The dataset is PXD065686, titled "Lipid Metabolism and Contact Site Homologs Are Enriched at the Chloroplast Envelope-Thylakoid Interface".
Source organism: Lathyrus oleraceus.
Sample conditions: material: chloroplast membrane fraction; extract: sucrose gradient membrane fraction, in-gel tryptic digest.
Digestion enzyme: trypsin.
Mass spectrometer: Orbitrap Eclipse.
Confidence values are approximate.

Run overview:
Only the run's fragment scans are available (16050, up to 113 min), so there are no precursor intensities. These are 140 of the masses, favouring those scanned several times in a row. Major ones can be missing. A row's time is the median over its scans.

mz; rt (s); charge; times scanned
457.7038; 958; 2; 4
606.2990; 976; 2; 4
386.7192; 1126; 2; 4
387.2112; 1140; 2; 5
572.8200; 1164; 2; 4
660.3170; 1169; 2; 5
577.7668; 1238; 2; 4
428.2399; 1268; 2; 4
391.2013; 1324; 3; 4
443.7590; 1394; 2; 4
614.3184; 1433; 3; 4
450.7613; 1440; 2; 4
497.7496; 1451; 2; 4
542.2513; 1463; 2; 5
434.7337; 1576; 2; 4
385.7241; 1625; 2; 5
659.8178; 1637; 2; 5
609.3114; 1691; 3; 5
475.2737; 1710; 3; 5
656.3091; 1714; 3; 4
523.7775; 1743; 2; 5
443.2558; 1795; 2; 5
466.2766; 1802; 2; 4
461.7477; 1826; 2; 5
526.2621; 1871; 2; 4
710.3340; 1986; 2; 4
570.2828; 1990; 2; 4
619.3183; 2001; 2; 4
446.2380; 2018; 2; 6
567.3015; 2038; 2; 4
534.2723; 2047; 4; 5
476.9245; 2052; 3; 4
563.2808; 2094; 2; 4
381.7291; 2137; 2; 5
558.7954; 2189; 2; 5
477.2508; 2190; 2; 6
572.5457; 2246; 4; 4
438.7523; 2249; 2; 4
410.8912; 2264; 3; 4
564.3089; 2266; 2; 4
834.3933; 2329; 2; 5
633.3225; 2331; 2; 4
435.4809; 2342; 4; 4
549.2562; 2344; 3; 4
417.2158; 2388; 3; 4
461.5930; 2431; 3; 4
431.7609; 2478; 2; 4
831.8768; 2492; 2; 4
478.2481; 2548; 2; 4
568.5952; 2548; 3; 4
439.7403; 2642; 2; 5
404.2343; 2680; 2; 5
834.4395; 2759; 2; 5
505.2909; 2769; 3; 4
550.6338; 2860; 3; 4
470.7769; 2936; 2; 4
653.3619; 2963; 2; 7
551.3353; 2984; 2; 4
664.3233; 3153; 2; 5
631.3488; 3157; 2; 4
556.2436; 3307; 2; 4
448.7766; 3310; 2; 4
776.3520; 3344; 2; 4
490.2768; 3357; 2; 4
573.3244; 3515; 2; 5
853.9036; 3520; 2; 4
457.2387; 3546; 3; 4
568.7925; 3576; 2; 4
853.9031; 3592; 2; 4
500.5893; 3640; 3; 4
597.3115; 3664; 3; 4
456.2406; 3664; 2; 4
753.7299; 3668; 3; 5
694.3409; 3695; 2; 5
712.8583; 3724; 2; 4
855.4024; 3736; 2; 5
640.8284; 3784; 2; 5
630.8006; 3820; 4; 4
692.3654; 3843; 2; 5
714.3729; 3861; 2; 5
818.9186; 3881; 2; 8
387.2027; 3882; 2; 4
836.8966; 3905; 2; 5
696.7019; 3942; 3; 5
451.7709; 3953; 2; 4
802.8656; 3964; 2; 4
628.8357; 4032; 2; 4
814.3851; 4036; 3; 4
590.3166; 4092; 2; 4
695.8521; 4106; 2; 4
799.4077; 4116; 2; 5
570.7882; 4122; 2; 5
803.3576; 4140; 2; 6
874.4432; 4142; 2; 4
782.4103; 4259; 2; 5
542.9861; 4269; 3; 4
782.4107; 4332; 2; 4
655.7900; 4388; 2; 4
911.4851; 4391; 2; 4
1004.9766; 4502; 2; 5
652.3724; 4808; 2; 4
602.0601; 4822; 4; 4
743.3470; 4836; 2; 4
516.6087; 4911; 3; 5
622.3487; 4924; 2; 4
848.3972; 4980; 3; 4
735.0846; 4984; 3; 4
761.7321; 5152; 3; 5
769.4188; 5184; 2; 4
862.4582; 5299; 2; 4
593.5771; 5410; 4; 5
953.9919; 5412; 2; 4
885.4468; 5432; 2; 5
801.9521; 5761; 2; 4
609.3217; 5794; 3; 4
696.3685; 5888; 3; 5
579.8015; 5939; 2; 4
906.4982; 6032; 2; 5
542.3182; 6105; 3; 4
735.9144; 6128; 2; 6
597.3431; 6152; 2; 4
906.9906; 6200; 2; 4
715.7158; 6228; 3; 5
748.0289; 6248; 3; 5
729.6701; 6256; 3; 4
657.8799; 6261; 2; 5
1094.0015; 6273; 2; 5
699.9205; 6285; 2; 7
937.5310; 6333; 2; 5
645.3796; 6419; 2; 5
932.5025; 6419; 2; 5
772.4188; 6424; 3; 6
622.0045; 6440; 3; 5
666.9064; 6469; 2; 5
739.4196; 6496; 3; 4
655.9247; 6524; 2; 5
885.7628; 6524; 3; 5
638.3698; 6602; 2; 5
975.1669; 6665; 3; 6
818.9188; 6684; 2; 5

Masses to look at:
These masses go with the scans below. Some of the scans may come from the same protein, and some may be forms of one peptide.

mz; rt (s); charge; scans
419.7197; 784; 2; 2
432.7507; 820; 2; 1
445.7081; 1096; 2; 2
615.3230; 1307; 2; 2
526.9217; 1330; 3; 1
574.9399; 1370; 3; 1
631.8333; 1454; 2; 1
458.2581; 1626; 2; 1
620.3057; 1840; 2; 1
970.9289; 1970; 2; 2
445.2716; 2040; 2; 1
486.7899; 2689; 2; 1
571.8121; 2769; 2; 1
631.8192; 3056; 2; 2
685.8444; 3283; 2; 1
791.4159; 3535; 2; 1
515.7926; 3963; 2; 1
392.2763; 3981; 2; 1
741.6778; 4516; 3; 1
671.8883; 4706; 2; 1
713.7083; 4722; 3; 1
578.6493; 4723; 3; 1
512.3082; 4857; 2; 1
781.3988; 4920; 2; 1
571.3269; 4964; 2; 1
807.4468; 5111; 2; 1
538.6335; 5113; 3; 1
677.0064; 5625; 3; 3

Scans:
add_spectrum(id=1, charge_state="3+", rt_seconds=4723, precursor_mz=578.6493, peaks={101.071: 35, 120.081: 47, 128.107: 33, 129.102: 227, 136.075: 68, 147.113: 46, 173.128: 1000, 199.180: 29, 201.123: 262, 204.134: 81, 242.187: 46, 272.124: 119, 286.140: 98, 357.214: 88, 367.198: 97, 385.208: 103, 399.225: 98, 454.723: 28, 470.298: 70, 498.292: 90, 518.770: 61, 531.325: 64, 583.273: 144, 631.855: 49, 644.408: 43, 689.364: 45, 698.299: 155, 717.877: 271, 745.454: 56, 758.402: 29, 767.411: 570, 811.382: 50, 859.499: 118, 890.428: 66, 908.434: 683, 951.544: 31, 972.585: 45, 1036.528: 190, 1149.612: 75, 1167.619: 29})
Fragment assignments:
* 147.113 = y1 +K
* 204.134 = y2 +G
* 367.198 = y3 +Y
* 583.273 = y5 +SE
* 698.299 = y6 +N[Deamidated]
* 811.382 = y7 +L
* 908.434 = y8 +P
* 454.723 = y8(2+)
* 1036.528 = y9 +K
* 518.770 = y9(2+)
* 1149.612 = y10 +L
* 631.855 = y11(2+) +L
* 689.364 = y12(2+) +D
* 717.877 = y13(2+) +G
* 767.411 = y14(2+) +V
* 201.123 = b2 +TV
* 357.214 = b4 +VG
* 129.102 = y1-H2O
* 890.428 = y8-H2O
* 758.402 = y14-H2O(2+)
* 173.128 = a2
* 242.187 = int(LK)
* 272.124 = int(VGD)
* 286.140 = int(GDL)
* 385.208 = int(VGDL)
* 399.225 = int(GDLL)
* 470.298 = int(DLLK)
* 136.075 = Y immonium
Top hit: TVVGDLLKPLN[Deamidated]SEYGK
Confidence in the match: firm
Other possibilities: none

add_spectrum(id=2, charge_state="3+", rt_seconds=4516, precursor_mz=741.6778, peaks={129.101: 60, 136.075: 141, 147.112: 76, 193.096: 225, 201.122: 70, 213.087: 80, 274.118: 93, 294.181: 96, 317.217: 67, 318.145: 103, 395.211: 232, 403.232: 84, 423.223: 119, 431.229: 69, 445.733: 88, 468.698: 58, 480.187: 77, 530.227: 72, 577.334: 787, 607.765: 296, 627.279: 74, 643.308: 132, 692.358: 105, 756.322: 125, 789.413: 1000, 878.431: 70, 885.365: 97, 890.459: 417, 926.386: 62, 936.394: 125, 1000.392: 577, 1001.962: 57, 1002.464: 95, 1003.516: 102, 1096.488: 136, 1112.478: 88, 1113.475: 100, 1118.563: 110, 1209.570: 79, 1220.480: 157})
Fragment assignments:
* 147.112 = y1 +K
* 317.217 = y3 +GI
* 577.334 = y5 +PY
* 692.358 = y6 +D
* 789.413 = y7 +P
* 395.211 = y7(2+)
* 890.459 = y8 +T
* 445.733 = y8(2+)
* 1118.563 = y10 +DI
* 1001.962 = y18(2+)
* 318.145 = b3 +GYP
* 643.308 = b6 +PVE
* 1220.480 = b11
* 129.101 = y1-H2O
* 193.096 = a2
* 213.087 = int(PD)
* 294.181 = int(PPV)
* 423.223 = int(PPVE)
* 431.229 = int(PYGI)
* 530.227 = int(PVEGM[Oxidation])
* 627.279 = int(PPVEGM[Oxidation])
* 136.075 = Y immonium
* 1002.464 = y18(2+)+i
Top hit: GYPPVEGM[Oxidation]EEDITPDPYGIK
Confidence in the match: firm
Other possibilities: none

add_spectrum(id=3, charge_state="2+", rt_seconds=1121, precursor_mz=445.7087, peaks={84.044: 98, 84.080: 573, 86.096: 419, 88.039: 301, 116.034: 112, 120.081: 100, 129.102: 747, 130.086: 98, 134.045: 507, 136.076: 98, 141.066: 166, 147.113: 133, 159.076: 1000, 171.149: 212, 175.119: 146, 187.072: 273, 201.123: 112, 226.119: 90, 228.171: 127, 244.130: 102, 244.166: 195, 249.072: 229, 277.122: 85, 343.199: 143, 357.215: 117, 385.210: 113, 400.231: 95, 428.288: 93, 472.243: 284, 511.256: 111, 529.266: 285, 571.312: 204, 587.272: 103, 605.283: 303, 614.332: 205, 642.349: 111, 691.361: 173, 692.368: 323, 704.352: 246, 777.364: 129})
Fragment assignments:
* 134.045 = y1 +D
* 249.072 = y2 +D
* 605.283 = y5 +KDI
* 704.352 = y6 +V
* 187.072 = b2 +DA
* 529.266 = b5 +VKD
* 642.349 = b6 +I
* 116.034 = y1-H2O
* 587.272 = y5-H2O
* 511.256 = b5-H2O
* 88.039 = a1
* 159.076 = a2
* 228.171 = int(VK)
* 244.130 = int(KD)
* 343.199 = int(VKD)
* 357.215 = int(KDI)
* 472.243 = int(KDID)
* 84.080 = K-NH3 immonium
* 86.096 = L/I immonium
Top hit: DAVKDIDD
Confidence in the match: firm
Other possibilities: none

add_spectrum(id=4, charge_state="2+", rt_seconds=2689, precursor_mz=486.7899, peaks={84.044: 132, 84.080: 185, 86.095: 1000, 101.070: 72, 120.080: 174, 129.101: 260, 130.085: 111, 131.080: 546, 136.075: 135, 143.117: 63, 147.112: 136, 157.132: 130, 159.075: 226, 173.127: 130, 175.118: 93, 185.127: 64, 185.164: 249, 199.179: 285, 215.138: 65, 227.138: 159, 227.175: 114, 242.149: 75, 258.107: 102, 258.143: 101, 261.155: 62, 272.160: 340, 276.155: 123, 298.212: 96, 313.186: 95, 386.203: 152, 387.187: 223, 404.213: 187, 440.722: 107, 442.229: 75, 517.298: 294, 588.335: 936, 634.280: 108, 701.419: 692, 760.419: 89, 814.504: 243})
Fragment assignments:
* 147.112 = y1 +K
* 276.155 = y2 +E
* 404.213 = y3 +Q
* 517.298 = y4 +I
* 588.335 = y5 +A
* 701.419 = y6 +L
* 814.504 = y7 +L
* 159.075 = b2 +SA
* 272.160 = b3 +L
* 129.101 = y1-H2O
* 130.085 = y1-NH3
* 258.143 = y2-H2O
* 386.203 = y3-H2O
* 387.187 = y3-NH3
* 131.080 = a2
* 157.132 = int(AL-CO)
* 185.127 = int(AL)
* 199.179 = int(LL-CO)
* 227.175 = int(LL)
* 242.149 = int(IQ)
* 258.107 = int(QE)
* 298.212 = int(ALL)
* 313.186 = int(AIQ)
* 442.229 = int(AIQE)
* 84.044 = E-H2O immonium
* 84.080 = K-NH3 immonium
* 86.095 = L/I immonium
* 101.070 = Q immonium
Top hit: SALLAIQEK
Confidence in the match: firm
Other possibilities: none

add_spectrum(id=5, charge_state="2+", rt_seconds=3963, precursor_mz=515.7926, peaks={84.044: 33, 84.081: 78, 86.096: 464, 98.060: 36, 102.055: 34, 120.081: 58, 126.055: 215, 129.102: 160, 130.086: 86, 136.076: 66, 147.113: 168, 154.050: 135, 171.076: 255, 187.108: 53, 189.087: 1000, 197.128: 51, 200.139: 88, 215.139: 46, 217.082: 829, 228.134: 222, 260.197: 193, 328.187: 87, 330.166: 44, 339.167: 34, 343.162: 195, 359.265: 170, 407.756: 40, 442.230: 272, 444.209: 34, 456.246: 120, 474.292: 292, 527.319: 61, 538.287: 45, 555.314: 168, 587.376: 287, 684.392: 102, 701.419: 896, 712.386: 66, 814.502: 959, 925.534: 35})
Fragment assignments:
* 147.113 = y1 +K
* 260.197 = y2 +L
* 359.265 = y3 +V
* 474.292 = y4 +D
* 587.376 = y5 +I
* 701.419 = y6 +N
* 814.502 = y7 +I
* 407.756 = y7(2+)
* 217.082 = b2 +SE
* 330.166 = b3 +I
* 444.209 = b4 +N
* 129.102 = y1-H2O
* 130.086 = y1-NH3
* 684.392 = y6-NH3
* 925.534 = y8-H2O
* 189.087 = a2
* 200.139 = int(IN-CO)
* 228.134 = int(IN)
* 328.187 = int(IDV)
* 343.162 = int(NID)
* 442.230 = int(NIDV)
* 456.246 = int(INID)
* 84.044 = E-H2O immonium
* 84.081 = K-NH3 immonium
* 86.096 = L/I immonium
* 102.055 = E immonium
Top hit: SEINIDVLK
Confidence in the match: firm
Other possibilities: none

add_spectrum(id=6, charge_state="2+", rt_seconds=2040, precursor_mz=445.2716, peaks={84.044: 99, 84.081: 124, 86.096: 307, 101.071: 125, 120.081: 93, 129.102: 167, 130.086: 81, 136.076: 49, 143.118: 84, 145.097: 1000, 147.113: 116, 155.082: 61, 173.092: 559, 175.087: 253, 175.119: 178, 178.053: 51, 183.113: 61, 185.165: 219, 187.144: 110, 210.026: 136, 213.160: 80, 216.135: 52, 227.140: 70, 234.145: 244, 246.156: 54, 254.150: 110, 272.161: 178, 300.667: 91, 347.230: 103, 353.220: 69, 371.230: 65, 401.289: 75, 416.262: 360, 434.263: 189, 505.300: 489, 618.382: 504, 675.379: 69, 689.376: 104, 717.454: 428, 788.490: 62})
Fragment assignments:
* 147.113 = y1 +K
* 234.145 = y2 +S
* 347.230 = y3 +L
* 434.263 = y4 +S
* 505.300 = y5 +A
* 618.382 = y6 +I
* 717.454 = y7 +V
* 788.490 = y8 +A
* 173.092 = b2 +TA
* 272.161 = b3 +V
* 129.102 = y1-H2O
* 130.086 = y1-NH3
* 216.135 = y2-H2O
* 155.082 = b2-H2O
* 254.150 = b3-H2O
* 145.097 = a2
* 185.165 = int(VI-CO)
* 213.160 = int(VI)
* 371.230 = int(VIAS)
* 84.081 = K-NH3 immonium
* 86.096 = L/I immonium
Top hit: TAVIASLSK
Confidence in the match: firm
Other possibilities: none

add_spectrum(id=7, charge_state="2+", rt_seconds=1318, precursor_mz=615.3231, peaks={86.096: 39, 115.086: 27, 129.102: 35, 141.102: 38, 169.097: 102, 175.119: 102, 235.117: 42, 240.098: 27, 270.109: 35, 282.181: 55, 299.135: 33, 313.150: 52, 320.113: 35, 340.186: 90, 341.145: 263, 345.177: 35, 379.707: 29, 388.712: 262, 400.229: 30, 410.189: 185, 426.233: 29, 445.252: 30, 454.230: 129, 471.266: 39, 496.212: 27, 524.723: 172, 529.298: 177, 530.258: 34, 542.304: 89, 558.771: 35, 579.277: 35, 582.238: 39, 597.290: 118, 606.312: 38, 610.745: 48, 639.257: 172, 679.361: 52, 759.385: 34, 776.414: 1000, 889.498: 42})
Fragment assignments:
* 175.119 = y1 +R
* 400.229 = y3 +PQ
* 471.266 = y4 +A
* 542.304 = y5 +A
* 679.361 = y6 +H
* 340.186 = y6(2+)
* 776.414 = y7 +P
* 388.712 = y7(2+)
* 889.498 = y8 +I
* 445.252 = y8(2+)
* 529.298 = y10(2+) +PA
* 270.109 = b3 +GDP
* 341.145 = b4 +A
* 454.230 = b5 +I
* 759.385 = b8 +PHA
* 313.150 = a4
* 426.233 = a5
* 606.312 = p-H2O(2+)
* 141.102 = int(PA-CO)
* 169.097 = int(PA)
* 235.117 = int(PH)
* 282.181 = int(PAI)
* 86.096 = L/I immonium
Top hit: GDPAIPHAAPQR
Confidence in the match: firm
Other possibilities: none

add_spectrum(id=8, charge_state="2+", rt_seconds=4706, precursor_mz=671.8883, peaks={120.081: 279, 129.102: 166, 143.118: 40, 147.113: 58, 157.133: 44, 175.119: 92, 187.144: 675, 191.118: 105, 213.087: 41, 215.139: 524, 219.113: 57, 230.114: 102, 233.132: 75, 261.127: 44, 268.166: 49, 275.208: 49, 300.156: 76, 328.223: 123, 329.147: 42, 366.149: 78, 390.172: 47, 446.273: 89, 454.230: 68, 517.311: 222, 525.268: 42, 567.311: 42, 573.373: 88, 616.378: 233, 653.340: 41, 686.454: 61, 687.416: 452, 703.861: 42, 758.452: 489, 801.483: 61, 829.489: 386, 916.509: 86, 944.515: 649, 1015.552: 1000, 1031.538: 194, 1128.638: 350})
Fragment assignments:
* 175.119 = y1 +R
* 446.273 = y4 +TVA
* 517.311 = y5 +A
* 616.378 = y6 +V
* 687.416 = y7 +A
* 758.452 = y8 +A
* 829.489 = y9 +A
* 944.515 = y10 +D
* 1015.552 = y11 +A
* 1128.638 = y12 +I
* 215.139 = b2 +TL
* 328.223 = b3 +I
* 567.311 = b6-H2O
* 187.144 = a2
* 300.156 = int(IAD)
* 329.147 = int(ADAA)
Top hit: TLIADAAAVATVAR
Confidence in the match: firm
Other possibilities: none

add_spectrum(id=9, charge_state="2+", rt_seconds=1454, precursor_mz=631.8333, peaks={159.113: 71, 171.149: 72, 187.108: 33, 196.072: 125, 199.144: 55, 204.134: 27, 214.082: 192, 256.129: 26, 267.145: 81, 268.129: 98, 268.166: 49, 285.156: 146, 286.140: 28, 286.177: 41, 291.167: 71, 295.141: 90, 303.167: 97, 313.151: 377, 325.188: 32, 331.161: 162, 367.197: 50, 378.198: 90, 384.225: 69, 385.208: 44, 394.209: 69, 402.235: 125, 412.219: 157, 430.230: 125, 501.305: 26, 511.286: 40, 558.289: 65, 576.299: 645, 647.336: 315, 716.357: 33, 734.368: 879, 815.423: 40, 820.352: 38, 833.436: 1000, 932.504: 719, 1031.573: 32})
Fragment assignments:
* 204.134 = y2 +GK
* 291.167 = y3 +S
* 378.198 = y4 +S
* 576.299 = y6 +PT
* 647.336 = y7 +A
* 734.368 = y8 +S
* 833.436 = y9 +V
* 932.504 = y10 +V
* 1031.573 = y11 +V
* 331.161 = b4
* 430.230 = b5 +V
* 187.108 = y2-NH3
* 558.289 = y6-H2O
* 716.357 = y8-H2O
* 815.423 = y9-H2O
* 214.082 = b3-H2O
* 313.151 = b4-H2O
* 412.219 = b5-H2O
* 511.286 = b6-H2O
* 303.167 = a4
* 402.235 = a5
* 171.149 = int(VV-CO)
* 199.144 = int(VV)
* 256.129 = int(SAP)
* 268.129 = int(PTS-H2O)
* 268.166 = int(SVV-H2O)
* 286.140 = int(PTS)
* 286.177 = int(SVV)
Top hit: GSSVVVSAPTSSGK
Confidence in the match: firm
Other possibilities: none

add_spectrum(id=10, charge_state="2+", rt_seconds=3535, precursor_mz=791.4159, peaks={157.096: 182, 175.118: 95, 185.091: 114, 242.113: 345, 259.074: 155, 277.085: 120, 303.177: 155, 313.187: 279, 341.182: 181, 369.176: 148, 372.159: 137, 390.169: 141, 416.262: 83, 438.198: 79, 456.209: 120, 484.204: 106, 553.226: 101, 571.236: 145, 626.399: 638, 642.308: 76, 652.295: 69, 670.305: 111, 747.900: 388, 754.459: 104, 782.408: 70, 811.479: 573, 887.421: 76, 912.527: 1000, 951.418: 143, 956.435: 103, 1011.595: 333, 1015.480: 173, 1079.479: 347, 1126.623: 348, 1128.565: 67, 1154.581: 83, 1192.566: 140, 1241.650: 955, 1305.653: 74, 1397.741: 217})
Fragment assignments:
* 175.118 = y1 +R
* 303.177 = y2 +Q
* 416.262 = y3 +I
* 626.399 = y5 +PL
* 754.459 = y6 +Q
* 811.479 = y7 +G
* 912.527 = y8 +T
* 1011.595 = y9 +V
* 1126.623 = y10 +D
* 1241.650 = y11 +D
* 1397.741 = y13 +GV
* 747.900 = y14(2+) +P
* 185.091 = b2 +SP
* 242.113 = b3 +G
* 341.182 = b4 +V
* 456.209 = b5 +D
* 571.236 = b6 +D
* 670.305 = b7 +V
* 956.435 = b10 +TGQ
* 438.198 = b5-H2O
* 553.226 = b6-H2O
* 652.295 = b7-H2O
* 157.096 = a2
* 313.187 = a4
* 642.308 = a7
* 782.408 = p-H2O(2+)
* 369.176 = int(PGVD)
* 484.204 = int(PGVDD)
Top hit: SPGVDDVTGQPLIQR
Confidence in the match: firm
Other possibilities: none

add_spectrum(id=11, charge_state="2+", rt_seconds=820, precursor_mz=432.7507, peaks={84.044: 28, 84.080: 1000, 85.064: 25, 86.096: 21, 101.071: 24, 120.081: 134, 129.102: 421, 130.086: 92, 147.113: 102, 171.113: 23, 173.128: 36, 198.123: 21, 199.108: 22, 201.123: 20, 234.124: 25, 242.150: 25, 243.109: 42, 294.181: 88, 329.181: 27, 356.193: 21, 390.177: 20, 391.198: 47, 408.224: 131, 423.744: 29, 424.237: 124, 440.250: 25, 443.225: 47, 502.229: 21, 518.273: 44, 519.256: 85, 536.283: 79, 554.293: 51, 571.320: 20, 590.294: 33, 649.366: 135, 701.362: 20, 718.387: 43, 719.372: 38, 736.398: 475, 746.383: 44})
Fragment assignments:
* 147.113 = y1 +K
* 294.181 = y2 +F
* 408.224 = y3 +N
* 536.283 = y4 +Q
* 649.366 = y5 +L
* 736.398 = y6 +S
* 571.320 = b5
* 718.387 = b6 +F
* 129.102 = y1-H2O
* 130.086 = y1-NH3
* 391.198 = y3-NH3
* 518.273 = y4-H2O
* 519.256 = y4-NH3
* 719.372 = y6-NH3
* 198.123 = b2-H2O
* 199.108 = b2-NH3
* 440.250 = b4-NH3
* 554.293 = b5-NH3
* 701.362 = b6-NH3
* 423.744 = p-H2O(2+)
* 424.237 = p-NH3(2+)
* 173.128 = int(SL-CO)
* 201.123 = int(SL)
* 242.150 = int(LQ)
* 243.109 = int(QN)
* 329.181 = int(SLQ)
* 356.193 = int(LQN)
* 390.177 = int(QNF)
* 443.225 = int(SLQN)
* 84.044 = Q-NH3 immonium
* 84.080 = K-NH3 immonium
* 86.096 = L/I immonium
* 101.071 = Q immonium
* 120.081 = F immonium
Top hit: KSLQNFK
Confidence in the match: firm
Other possibilities: none

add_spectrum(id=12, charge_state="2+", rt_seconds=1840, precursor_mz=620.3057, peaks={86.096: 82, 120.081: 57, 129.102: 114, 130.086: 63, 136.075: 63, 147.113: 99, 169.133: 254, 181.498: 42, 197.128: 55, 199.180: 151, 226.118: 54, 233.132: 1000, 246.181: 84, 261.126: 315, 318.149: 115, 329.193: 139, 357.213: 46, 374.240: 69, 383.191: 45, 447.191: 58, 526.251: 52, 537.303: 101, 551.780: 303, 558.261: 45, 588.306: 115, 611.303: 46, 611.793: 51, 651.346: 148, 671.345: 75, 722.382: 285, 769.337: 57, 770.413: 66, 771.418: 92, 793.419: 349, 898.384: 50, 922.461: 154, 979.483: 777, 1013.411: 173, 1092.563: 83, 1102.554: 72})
Fragment assignments:
* 147.113 = y1 +K
* 246.181 = y2 +V
* 374.240 = y3 +Q
* 537.303 = y4 +Y
* 651.346 = y5 +N
* 722.382 = y6 +A
* 793.419 = y7 +A
* 922.461 = y8 +E
* 979.483 = y9 +G
* 1092.563 = y10 +L
* 261.126 = b2 +M[Oxidation]L
* 318.149 = b3 +G
* 447.191 = b4 +E
* 129.102 = y1-H2O
* 130.086 = y1-NH3
* 357.213 = y3-NH3
* 197.128 = b2-CH4SO
* 383.191 = b4-CH4SO
* 233.132 = a2
* 588.306 = p-CH4SO(2+)
* 611.303 = p-H2O(2+)
* 611.793 = p-NH3(2+)
* 86.096 = L/I immonium
* 136.075 = Y immonium
Top hit: M[Oxidation]LGEAANYQVK
Confidence in the match: firm
Other possibilities: none

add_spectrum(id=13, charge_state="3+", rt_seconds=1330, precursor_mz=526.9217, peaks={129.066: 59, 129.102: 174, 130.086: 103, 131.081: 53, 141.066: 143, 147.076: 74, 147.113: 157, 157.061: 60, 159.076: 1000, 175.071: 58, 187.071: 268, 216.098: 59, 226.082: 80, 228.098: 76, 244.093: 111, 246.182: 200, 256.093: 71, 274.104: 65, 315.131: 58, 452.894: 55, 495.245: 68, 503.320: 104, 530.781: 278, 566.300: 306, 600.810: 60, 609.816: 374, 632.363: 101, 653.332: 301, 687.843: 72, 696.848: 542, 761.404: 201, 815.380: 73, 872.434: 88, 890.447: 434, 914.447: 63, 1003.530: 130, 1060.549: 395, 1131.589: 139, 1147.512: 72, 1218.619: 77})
Fragment assignments:
* 147.113 = y1 +K
* 246.182 = y2 +V
* 503.320 = y4 +KE
* 632.363 = y5 +E
* 761.404 = y6 +E
* 890.447 = y7 +E
* 1003.530 = y8 +L
* 1060.549 = y9 +G
* 530.781 = y9(2+)
* 1131.589 = y10 +A
* 566.300 = y10(2+)
* 1218.619 = y11 +S
* 609.816 = y11(2+)
* 653.332 = y12(2+) +S
* 696.848 = y13(2+) +S
* 187.071 = b2 +DA
* 274.104 = b3 +S
* 129.102 = y1-H2O
* 130.086 = y1-NH3
* 872.434 = y7-H2O
* 600.810 = y11-H2O(2+)
* 687.843 = y13-H2O(2+)
* 256.093 = b3-H2O
* 159.076 = a2
* 129.066 = int(AG)
* 147.076 = int(SS-CO)
* 157.061 = int(SS-H2O)
* 175.071 = int(SS)
* 216.098 = int(SAG)
Top hit: DASSSAGLEEEKEVK
Confidence in the match: firm
Other possibilities: none

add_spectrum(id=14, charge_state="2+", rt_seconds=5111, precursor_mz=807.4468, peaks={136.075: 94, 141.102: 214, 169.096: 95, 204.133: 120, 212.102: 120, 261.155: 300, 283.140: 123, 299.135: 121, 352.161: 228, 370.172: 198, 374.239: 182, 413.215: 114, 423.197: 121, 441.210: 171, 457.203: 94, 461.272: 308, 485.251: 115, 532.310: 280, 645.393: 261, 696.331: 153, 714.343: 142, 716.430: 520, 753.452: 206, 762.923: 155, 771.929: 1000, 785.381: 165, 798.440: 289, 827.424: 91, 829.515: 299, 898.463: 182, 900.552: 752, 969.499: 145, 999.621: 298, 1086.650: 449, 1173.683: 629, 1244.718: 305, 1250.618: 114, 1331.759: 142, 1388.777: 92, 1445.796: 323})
Fragment assignments:
* 204.133 = y2 +GK
* 261.155 = y3 +G
* 374.239 = y4 +L
* 461.272 = y5 +S
* 532.310 = y6 +A
* 645.393 = y7 +L
* 716.430 = y8 +A
* 829.515 = y9 +I
* 900.552 = y10 +A
* 999.621 = y11 +V
* 1086.650 = y12 +S
* 1173.683 = y13 +S
* 1244.718 = y14 +A
* 1331.759 = y15 +S
* 1388.777 = y16 +G
* 1445.796 = y17 +G
* 771.929 = y18(2+) +P
* 169.096 = b2 +AP
* 283.140 = b4 +GG
* 370.172 = b5 +S
* 441.210 = b6 +A
* 714.343 = b9 +SSV
* 785.381 = b10 +A
* 898.463 = b11 +I
* 969.499 = b12 +A
* 762.923 = y18-H2O(2+)
* 352.161 = b5-H2O
* 423.197 = b6-H2O
* 696.331 = b9-H2O
* 141.102 = a2
* 413.215 = a6
* 798.440 = p-H2O(2+)
* 212.102 = int(PGG)
* 299.135 = int(PGGS)
* 457.203 = int(PGGSAS)
Top hit: APGGSASSVAIALASLGGK
Confidence in the match: firm
Other possibilities: none

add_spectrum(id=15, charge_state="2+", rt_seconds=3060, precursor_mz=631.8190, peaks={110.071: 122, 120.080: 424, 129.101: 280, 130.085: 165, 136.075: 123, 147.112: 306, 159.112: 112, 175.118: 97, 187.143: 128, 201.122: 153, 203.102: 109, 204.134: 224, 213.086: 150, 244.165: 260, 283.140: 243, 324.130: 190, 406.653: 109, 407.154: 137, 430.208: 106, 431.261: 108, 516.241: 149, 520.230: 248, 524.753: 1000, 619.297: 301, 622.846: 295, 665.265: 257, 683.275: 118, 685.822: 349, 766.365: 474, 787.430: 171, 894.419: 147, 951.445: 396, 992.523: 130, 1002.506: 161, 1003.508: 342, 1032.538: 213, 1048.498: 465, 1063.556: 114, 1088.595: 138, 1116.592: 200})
Fragment assignments:
* 175.118 = y1 +R
* 520.230 = y4 +NAC[Carbamidomethyl]
* 619.297 = y5 +V
* 766.365 = y6 +F
* 894.419 = y7 +Q
* 951.445 = y8 +G
* 1048.498 = y9 +P
* 524.753 = y9(2+)
* 516.241 = y9-NH3(2+)
* 187.143 = a2
* 283.140 = int(PGQ)
* 430.208 = int(PGQF)
* 120.080 = F immonium
Top hit: LTPGQFVNAC[Carbamidomethyl]R
Confidence in the match: firm
Other possibilities: none
Probably co-isolated: HGENGSTM[Oxidation]AGFDIQNIGK (3+, m/z 631.29): y1 147.112, y2 204.134, b3 324.130, y4 431.261, b7 683.275, y7 787.430

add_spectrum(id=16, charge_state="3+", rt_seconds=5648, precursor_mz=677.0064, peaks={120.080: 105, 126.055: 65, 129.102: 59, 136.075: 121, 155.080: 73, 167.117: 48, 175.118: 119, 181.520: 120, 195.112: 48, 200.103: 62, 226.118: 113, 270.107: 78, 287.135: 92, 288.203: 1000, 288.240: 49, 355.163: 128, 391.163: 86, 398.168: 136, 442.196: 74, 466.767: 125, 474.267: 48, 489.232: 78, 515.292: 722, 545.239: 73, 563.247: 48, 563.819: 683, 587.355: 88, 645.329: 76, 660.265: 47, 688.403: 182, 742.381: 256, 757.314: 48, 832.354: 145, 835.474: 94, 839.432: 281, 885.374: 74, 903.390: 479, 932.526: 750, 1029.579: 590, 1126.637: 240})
Fragment assignments: no assignments
Top hit: unknown

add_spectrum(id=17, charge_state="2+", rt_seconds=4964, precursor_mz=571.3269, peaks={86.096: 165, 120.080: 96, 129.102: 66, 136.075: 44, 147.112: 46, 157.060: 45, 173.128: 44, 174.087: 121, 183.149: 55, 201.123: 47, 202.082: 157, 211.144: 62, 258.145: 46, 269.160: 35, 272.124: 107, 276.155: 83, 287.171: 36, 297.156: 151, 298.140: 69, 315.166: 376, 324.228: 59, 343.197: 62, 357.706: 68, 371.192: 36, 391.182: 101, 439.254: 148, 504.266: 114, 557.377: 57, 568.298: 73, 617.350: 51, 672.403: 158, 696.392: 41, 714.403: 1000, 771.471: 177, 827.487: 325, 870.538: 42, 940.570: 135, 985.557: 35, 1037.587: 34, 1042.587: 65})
Fragment assignments:
* 147.112 = y1 +K
* 276.155 = y2 +E
* 391.182 = y3 +D
* 504.266 = y4 +L
* 617.350 = y5 +L
* 714.403 = y6 +P
* 357.706 = y6(2+)
* 827.487 = y7 +L
* 940.570 = y8 +L
* 202.082 = b2 +NS
* 315.166 = b3 +L
* 129.102 = y1-H2O
* 258.145 = y2-H2O
* 696.392 = y6-H2O
* 297.156 = b3-H2O
* 298.140 = b3-NH3
* 174.087 = a2
* 287.171 = a3
* 173.128 = int(SL-CO)
* 183.149 = int(LP-CO)
* 201.123 = int(SL)
* 211.144 = int(LP)
* 324.228 = int(LLP)
* 439.254 = int(PLLD)
* 568.298 = int(PLLDE)
* 86.096 = L/I immonium
Top hit: NSLLPLLDEK
Confidence in the match: firm
Other possibilities: none

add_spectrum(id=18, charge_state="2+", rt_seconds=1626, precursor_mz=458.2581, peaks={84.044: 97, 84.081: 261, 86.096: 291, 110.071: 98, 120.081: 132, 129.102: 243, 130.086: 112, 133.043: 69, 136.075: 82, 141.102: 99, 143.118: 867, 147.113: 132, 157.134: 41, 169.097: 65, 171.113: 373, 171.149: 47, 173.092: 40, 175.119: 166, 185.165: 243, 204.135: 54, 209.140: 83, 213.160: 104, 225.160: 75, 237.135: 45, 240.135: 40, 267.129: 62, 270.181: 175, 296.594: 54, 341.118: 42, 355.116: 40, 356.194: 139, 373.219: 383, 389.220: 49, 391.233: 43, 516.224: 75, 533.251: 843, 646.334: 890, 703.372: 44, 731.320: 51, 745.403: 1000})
Fragment assignments:
* 175.119 = y1 +R
* 373.219 = y3 +PT
* 533.251 = y4 +C[Carbamidomethyl]
* 267.129 = y4(2+)
* 646.334 = y5 +L
* 745.403 = y6 +V
* 171.113 = b2 +AV
* 270.181 = b3 +V
* 356.194 = y3-NH3
* 516.224 = y4-NH3
* 143.118 = a2
* 185.165 = int(VL-CO)
* 213.160 = int(VL)
* 86.096 = L/I immonium
* 133.043 = C(cam) immonium
Top hit: AVVLC[Carbamidomethyl]PTR
Confidence in the match: firm
Other possibilities: none

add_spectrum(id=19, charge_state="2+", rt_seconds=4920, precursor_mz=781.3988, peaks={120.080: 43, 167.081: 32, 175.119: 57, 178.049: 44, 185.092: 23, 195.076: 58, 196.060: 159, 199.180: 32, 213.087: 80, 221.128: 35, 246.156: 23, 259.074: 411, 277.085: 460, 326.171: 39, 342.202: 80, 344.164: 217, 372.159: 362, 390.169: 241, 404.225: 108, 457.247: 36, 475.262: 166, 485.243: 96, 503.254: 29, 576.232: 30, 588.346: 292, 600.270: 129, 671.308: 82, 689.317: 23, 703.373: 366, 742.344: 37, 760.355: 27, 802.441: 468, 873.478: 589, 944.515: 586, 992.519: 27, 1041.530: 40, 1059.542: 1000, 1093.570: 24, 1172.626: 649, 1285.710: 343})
Fragment assignments:
* 175.119 = y1 +R
* 246.156 = y2 +A
* 404.225 = y4 +GT
* 475.262 = y5 +A
* 588.346 = y6 +I
* 703.373 = y7 +D
* 802.441 = y8 +V
* 873.478 = y9 +A
* 944.515 = y10 +A
* 1059.542 = y11 +D
* 1172.626 = y12 +L
* 1285.710 = y13 +I
* 277.085 = b2 +EM[Oxidation]
* 390.169 = b3 +I
* 503.254 = b4 +L
* 689.317 = b6 +DA
* 760.355 = b7 +A
* 457.247 = y5-H2O
* 1041.530 = y11-H2O
* 213.087 = b2-CH4SO
* 259.074 = b2-H2O
* 326.171 = b3-CH4SO
* 372.159 = b3-H2O
* 485.243 = b4-H2O
* 600.270 = b5-H2O
* 671.308 = b6-H2O
* 742.344 = b7-H2O
* 342.202 = int(ILD)
Top hit: EM[Oxidation]ILDAAVDIAGTAR
Confidence in the match: firm
Other possibilities: none

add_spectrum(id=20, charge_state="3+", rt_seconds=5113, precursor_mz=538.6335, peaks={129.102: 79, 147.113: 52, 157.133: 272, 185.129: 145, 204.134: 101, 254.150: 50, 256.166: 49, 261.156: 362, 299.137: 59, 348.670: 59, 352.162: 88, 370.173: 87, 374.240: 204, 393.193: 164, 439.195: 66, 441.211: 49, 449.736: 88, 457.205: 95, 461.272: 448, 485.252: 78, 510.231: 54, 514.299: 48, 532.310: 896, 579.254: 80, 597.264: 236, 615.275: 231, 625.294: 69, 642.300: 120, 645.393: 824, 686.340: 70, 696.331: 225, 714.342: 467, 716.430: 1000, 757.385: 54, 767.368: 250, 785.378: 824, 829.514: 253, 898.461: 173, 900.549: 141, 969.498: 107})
Same neutral mass as scan 14, in a different charge state and at about the same time. Recurring here: scan 14's y3, y4, y5, y6, y7, y8, y9 and y10.
Fragment assignments:
* 147.113 = y1 +K
* 204.134 = y2 +G
* 261.156 = y3 +G
* 374.240 = y4 +L
* 461.272 = y5 +S
* 532.310 = y6 +A
* 645.393 = y7 +L
* 716.430 = y8 +A
* 829.514 = y9 +I
* 900.549 = y10 +A
* 370.173 = b5
* 441.211 = b6 +A
* 615.275 = b8 +SS
* 714.342 = b9 +V
* 785.378 = b10 +A
* 898.461 = b11 +I
* 969.498 = b12 +A
* 129.102 = y1-H2O
* 514.299 = y6-H2O
* 352.162 = b5-H2O
* 510.231 = b7-H2O
* 597.264 = b8-H2O
* 696.331 = b9-H2O
* 767.368 = b10-H2O
* 757.385 = a10
* 157.133 = int(AI-CO)
* 185.129 = int(AI)
* 256.166 = int(AIA)
* 299.137 = int(PGGS)
* 457.205 = int(PGGSAS)
Top hit: APGGSASSVAIALASLGGK
Confidence in the match: good
Other possibilities: none

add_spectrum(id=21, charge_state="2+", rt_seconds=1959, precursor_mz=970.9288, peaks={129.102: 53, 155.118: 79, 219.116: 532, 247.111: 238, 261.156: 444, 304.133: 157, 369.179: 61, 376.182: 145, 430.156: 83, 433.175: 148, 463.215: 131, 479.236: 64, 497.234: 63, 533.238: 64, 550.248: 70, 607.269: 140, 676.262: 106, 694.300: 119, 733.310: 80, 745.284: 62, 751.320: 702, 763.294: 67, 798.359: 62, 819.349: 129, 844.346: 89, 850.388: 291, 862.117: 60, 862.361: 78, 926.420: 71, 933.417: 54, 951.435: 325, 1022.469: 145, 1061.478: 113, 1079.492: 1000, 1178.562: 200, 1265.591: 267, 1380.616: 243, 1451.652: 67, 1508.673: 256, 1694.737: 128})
Fragment assignments: no assignments
Top hit: no peptide assigned

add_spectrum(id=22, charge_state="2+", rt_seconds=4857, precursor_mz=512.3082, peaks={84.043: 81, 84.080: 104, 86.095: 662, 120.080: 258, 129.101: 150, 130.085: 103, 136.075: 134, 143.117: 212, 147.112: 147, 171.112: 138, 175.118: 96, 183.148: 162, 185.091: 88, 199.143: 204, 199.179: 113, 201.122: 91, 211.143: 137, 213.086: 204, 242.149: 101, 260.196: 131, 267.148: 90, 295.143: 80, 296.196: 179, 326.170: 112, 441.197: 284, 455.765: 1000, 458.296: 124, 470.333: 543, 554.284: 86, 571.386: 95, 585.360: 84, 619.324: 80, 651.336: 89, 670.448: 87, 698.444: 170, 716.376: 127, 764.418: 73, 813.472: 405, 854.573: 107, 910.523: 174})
Fragment assignments:
* 147.112 = y1 +K
* 260.196 = y2 +L
* 470.333 = y4 +PL
* 585.360 = y5 +D
* 698.444 = y6 +I
* 813.472 = y7 +D
* 910.523 = y8 +P
* 455.765 = y8(2+)
* 211.143 = b2 +LP
* 326.170 = b3 +D
* 554.284 = b5 +ID
* 651.336 = b6 +P
* 764.418 = b7 +L
* 129.101 = y1-H2O
* 130.085 = y1-NH3
* 183.148 = a2
* 185.091 = int(PD-CO)
* 213.086 = int(PD)
* 441.197 = int(PDID)
* 84.080 = K-NH3 immonium
* 86.095 = L/I immonium
Top hit: LPDIDPLLK
Confidence in the match: firm
Other possibilities: none
Probably co-isolated: AVALVLPTLK (2+, m/z 512.84): b2 171.112, b3 242.149, y4 458.296, y6 670.448, y8 854.573

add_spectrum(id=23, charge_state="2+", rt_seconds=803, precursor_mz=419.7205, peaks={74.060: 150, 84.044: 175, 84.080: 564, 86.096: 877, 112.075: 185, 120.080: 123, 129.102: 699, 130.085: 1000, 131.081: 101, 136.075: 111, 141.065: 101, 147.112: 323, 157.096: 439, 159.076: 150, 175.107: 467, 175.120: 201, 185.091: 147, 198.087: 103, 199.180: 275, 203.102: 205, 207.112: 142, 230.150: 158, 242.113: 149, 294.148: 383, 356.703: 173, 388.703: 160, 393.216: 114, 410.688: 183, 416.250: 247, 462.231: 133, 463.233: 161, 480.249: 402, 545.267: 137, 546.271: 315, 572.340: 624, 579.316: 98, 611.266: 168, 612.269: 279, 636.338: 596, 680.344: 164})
Fragment assignments:
* 147.112 = y1 +K
* 294.148 = y2 +M[Oxidation]
* 393.216 = y3 +V
* 480.249 = y4 +S
* 579.316 = y5 +V
* 636.338 = y6 +G
* 203.102 = b2 +TT
* 129.102 = y1-H2O
* 130.085 = y1-NH3
* 230.150 = y2-CH4SO
* 416.250 = y4-CH4SO
* 572.340 = y6-CH4SO
* 185.091 = b2-H2O
* 242.113 = b3-H2O
* 74.060 = a1
* 175.107 = a2
* 84.080 = K-NH3 immonium
Top hit: TTGVSVM[Oxidation]K
Confidence in the match: firm
Other possibilities: none

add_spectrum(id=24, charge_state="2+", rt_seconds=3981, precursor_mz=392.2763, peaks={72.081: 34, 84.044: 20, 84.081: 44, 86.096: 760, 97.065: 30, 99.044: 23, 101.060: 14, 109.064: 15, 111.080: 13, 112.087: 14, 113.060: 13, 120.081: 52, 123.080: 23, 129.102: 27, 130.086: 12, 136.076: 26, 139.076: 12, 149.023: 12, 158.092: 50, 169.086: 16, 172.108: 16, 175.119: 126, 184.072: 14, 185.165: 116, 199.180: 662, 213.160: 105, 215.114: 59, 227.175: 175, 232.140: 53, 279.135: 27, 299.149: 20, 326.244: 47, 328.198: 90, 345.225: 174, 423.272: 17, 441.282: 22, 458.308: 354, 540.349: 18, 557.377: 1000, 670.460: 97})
Fragment assignments:
* 175.119 = y1 +R
* 232.140 = y2 +G
* 345.225 = y3 +L
* 458.308 = y4 +L
* 557.377 = y5 +V
* 670.460 = y6 +I
* 227.175 = b2 +LI
* 326.244 = b3 +V
* 158.092 = y1-NH3
* 215.114 = y2-NH3
* 328.198 = y3-NH3
* 441.282 = y4-NH3
* 540.349 = y5-NH3
* 199.180 = a2
* 185.165 = int(IV-CO)
* 213.160 = int(IV)
* 72.081 = V immonium
* 86.096 = L/I immonium
* 112.087 = R-NH3 immonium
Top hit: LIVLLGR
Confidence in the match: firm
Other possibilities: none

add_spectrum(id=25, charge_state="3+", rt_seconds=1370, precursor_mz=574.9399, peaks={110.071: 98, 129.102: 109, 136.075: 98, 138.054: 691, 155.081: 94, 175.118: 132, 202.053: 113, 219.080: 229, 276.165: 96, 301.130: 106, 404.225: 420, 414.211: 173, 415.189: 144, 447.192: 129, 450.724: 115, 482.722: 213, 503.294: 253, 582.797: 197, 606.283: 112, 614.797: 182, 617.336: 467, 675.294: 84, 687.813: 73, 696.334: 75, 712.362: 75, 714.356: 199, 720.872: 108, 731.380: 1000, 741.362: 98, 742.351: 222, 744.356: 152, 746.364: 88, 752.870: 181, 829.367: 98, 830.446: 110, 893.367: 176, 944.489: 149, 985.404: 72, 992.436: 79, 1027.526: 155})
Fragment assignments:
* 175.118 = y1 +R
* 276.165 = y2 +T
* 404.225 = y3 +Q
* 503.294 = y4 +V
* 617.336 = y5 +N
* 731.380 = y6 +N
* 830.446 = y7 +V
* 944.489 = y8 +N
* 614.797 = y10(2+) +HM[Oxidation]
* 696.334 = y11(2+) +Y
* 752.870 = y12(2+) +L
* 219.080 = b2 +AM[Oxidation]
* 893.367 = b7
* 447.192 = b7(2+)
* 992.436 = b8 +V
* 714.356 = y6-NH3
* 1027.526 = y9-CH4SO
* 582.797 = y10-CH4SO(2+)
* 606.283 = y10-NH3(2+)
* 687.813 = y11-NH3(2+)
* 720.872 = y12-CH4SO(2+)
* 744.356 = y12-NH3(2+)
* 155.081 = b2-CH4SO
* 829.367 = b7-CH4SO
* 301.130 = int(YH)
* 414.211 = int(LYH)
* 110.071 = H immonium
* 136.075 = Y immonium
Top hit: AM[Oxidation]LYHM[Oxidation]NVNNVQTR
Confidence in the match: firm
Other possibilities: none

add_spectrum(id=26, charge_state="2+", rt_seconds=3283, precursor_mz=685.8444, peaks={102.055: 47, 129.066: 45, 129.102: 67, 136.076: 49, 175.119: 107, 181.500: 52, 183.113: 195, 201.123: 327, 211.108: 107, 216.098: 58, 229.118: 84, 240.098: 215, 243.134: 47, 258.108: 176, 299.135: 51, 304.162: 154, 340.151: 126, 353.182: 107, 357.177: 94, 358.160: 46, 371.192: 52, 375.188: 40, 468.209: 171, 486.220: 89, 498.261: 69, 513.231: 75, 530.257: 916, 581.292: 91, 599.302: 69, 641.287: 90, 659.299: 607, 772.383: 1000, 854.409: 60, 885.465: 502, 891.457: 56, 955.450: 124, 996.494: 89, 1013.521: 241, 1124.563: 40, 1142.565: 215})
Fragment assignments:
* 175.119 = y1 +R
* 304.162 = y2 +E
* 530.257 = y4 +PE
* 659.299 = y5 +E
* 772.383 = y6 +L
* 885.465 = y7 +L
* 1013.521 = y8 +Q
* 1142.565 = y9 +E
* 229.118 = b2 +EV
* 358.160 = b3 +E
* 486.220 = b4 +Q
* 599.302 = b5 +L
* 513.231 = y4-NH3
* 641.287 = y5-H2O
* 996.494 = y8-NH3
* 498.261 = y8-H2O(2+)
* 1124.563 = y9-H2O
* 211.108 = b2-H2O
* 340.151 = b3-H2O
* 468.209 = b4-H2O
* 581.292 = b5-H2O
* 102.055 = a1
* 201.123 = a2
* 240.098 = int(EQ-H2O)
* 243.134 = int(LE)
* 258.108 = int(EQ)
* 353.182 = int(EQL-H2O)
* 357.177 = int(VEQ)
* 371.192 = int(EQL)
Top hit: EVEQLLEPEER
Confidence in the match: firm
Other possibilities: none

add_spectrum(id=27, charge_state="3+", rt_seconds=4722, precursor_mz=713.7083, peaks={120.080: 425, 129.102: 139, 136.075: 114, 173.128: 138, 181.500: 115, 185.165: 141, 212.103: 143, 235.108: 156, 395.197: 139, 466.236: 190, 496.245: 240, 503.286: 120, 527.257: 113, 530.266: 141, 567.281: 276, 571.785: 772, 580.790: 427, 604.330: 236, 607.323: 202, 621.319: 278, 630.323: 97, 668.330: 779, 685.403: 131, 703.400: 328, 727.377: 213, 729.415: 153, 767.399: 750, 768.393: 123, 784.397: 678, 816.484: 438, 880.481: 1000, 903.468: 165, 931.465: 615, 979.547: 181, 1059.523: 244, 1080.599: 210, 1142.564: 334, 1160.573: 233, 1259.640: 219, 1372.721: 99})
Fragment assignments:
* 395.197 = y3 +M[Oxidation]TK
* 496.245 = y4 +T
* 567.281 = y5 +A
* 668.330 = y6 +T
* 767.399 = y7 +V
* 880.481 = y8 +L
* 979.547 = y9 +V
* 1080.599 = y10 +T
* 527.257 = b5
* 727.377 = b7 +SL
* 784.397 = b8 +G
* 931.465 = b9 +F
* 466.236 = b9(2+)
* 1059.523 = b10 +Q
* 530.266 = b10(2+)
* 1160.573 = b11 +T
* 580.790 = b11(2+)
* 1259.640 = b12 +V
* 630.323 = b12(2+)
* 1372.721 = b13 +L
* 129.102 = y1-H2O
* 503.286 = y5-CH4SO
* 604.330 = y6-CH4SO
* 703.400 = y7-CH4SO
* 816.484 = y8-CH4SO
* 1142.564 = b11-H2O
* 571.785 = b11-H2O(2+)
* 621.319 = b12-H2O(2+)
* 903.468 = a9
* 120.080 = F immonium
Top hit: ASRPDSLGFQTVLVTATM[Oxidation]TK
Confidence in the match: firm
Other possibilities: none

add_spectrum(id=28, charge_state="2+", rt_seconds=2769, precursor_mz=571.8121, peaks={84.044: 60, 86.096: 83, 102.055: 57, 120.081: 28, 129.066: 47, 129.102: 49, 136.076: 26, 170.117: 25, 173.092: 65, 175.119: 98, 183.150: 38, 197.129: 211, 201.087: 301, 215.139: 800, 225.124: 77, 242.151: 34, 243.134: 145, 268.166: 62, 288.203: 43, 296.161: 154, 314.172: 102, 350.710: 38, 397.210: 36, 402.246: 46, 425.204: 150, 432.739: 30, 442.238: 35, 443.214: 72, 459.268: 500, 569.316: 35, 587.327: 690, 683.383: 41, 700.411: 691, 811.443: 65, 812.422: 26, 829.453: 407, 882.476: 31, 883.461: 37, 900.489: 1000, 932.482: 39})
Fragment assignments:
* 175.119 = y1 +R
* 288.203 = y2 +L
* 402.246 = y3 +N
* 459.268 = y4 +G
* 587.327 = y5 +Q
* 700.411 = y6 +L
* 350.710 = y6(2+)
* 829.453 = y7 +E
* 900.489 = y8 +A
* 243.134 = b2 +EI
* 314.172 = b3 +A
* 443.214 = b4 +E
* 442.238 = y4-NH3
* 683.383 = y6-NH3
* 811.443 = y7-H2O
* 812.422 = y7-NH3
* 882.476 = y8-H2O
* 883.461 = y8-NH3
* 225.124 = b2-H2O
* 296.161 = b3-H2O
* 425.204 = b4-H2O
* 102.055 = a1
* 215.139 = a2
* 173.092 = int(AE-CO)
* 201.087 = int(AE)
* 242.151 = int(LQ)
* 84.044 = E-H2O immonium
* 86.096 = L/I immonium
Top hit: EIAELQGNLR
Confidence in the match: firm
Other possibilities: none

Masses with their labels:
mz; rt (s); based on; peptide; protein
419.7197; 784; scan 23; TTGVSVM[Oxidation]K; Fructokinase-like 2 (A0A9D4YIK8)
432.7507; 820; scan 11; KSLQNFK; Sugar phosphate transporter domain-containing protein (A0A9D5BNP4)
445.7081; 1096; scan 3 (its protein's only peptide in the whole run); DAVKDIDD; VTT domain-containing protein (A0A9D4VXA8) (rests on one peptide)
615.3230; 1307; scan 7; GDPAIPHAAPQR; Uncharacterized protein (A0A9D5A582)
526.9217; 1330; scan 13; DASSSAGLEEEKEVK; Fructokinase-like 2 (A0A9D4YIK8)
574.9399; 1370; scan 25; AM[Oxidation]LYHM[Oxidation]NVNNVQTR; Fructokinase-like 2 (A0A9D4YIK8)
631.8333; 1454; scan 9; GSSVVVSAPTSSGK; DExH-box ATP-dependent RNA helicase DExH15 chloroplastic (A0A9D4YCV1)
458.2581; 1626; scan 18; AVVLC[Carbamidomethyl]PTR; DEAD-box ATP-dependent RNA helicase 39 (A0A9D5BI14)
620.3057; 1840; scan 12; M[Oxidation]LGEAANYQVK; Uncharacterized protein (A0A9D4VEK6)
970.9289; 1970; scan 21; unassigned; -
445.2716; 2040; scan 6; TAVIASLSK; DExH-box ATP-dependent RNA helicase DExH15 chloroplastic (A0A9D4YCV1)
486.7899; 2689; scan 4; SALLAIQEK; DExH-box ATP-dependent RNA helicase DExH15 chloroplastic (A0A9D4YCV1)
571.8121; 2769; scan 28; EIAELQGNLR; DExH-box ATP-dependent RNA helicase DExH15 chloroplastic (A0A9D4YCV1)
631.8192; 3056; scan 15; LTPGQFVNAC[Carbamidomethyl]R; Pyridoxine 4-dehydrogenase (A0A9D4WPL1)
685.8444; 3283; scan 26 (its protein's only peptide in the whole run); EVEQLLEPEER; Uncharacterized protein (A0A9D5B9S8) (rests on one peptide)
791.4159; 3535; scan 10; SPGVDDVTGQPLIQR; adenylate kinase (A0A9D5AS10)
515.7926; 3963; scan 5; SEINIDVLK; Fructokinase-like 2 (A0A9D4YIK8)
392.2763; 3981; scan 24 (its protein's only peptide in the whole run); LIVLLGR; Pentatricopeptide repeat-containing protein At3g06430, chloroplastic (A0A9D4X6B7) (rests on one peptide)
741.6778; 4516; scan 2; GYPPVEGM[Oxidation]EEDITPDPYGIK; Fructokinase-like 2 (A0A9D4YIK8)
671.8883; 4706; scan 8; TLIADAAAVATVAR; DExH-box ATP-dependent RNA helicase DExH15 chloroplastic (A0A9D4YCV1)
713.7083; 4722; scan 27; ASRPDSLGFQTVLVTATM[Oxidation]TK; DEAD-box ATP-dependent RNA helicase 39 (A0A9D5BI14)
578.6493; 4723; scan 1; TVVGDLLKPLN[Deamidated]SEYGK; psbH
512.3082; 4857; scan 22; LPDIDPLLK; DExH-box ATP-dependent RNA helicase DExH15 chloroplastic (A0A9D4YCV1)
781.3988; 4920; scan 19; EM[Oxidation]ILDAAVDIAGTAR; Water stress and hypersensitive response domain-containing protein (A0A9D5A0G8)
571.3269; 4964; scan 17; NSLLPLLDEK; DExH-box ATP-dependent RNA helicase DExH15 chloroplastic (A0A9D4YCV1)
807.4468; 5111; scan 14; APGGSASSVAIALASLGGK; Fructokinase-like 2 (A0A9D4YIK8)
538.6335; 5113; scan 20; APGGSASSVAIALASLGGK; Fructokinase-like 2 (A0A9D4YIK8)
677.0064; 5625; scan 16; unassigned; -

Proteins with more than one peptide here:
- Scans 2, 5, 13, 14, 20, 23 and 25: 6 peptides of Fructokinase-like 2 (KIW84_023860, A0A9D4YIK8). These scans cover residues 134-148, 259-277, 292-305, 314-321, 343-351 and 551-570 of its 590 residues.
- Scans 4, 6, 8, 9, 17, 22 and 28: 7 peptides of DExH-box ATP-dependent RNA helicase DExH15 chloroplastic (KIW84_023398, A0A9D4YCV1). These scans cover residues 158-185, 335-344, 530-538, 692-701, 1061-1069 and 1126-1134 of its 1154 residues.
- Scans 18 and 27: 2 peptides of DEAD-box ATP-dependent RNA helicase 39 (KIW84_012639, A0A9D5BI14). These scans cover residues 227-234 and 330-349 of its 722 residues.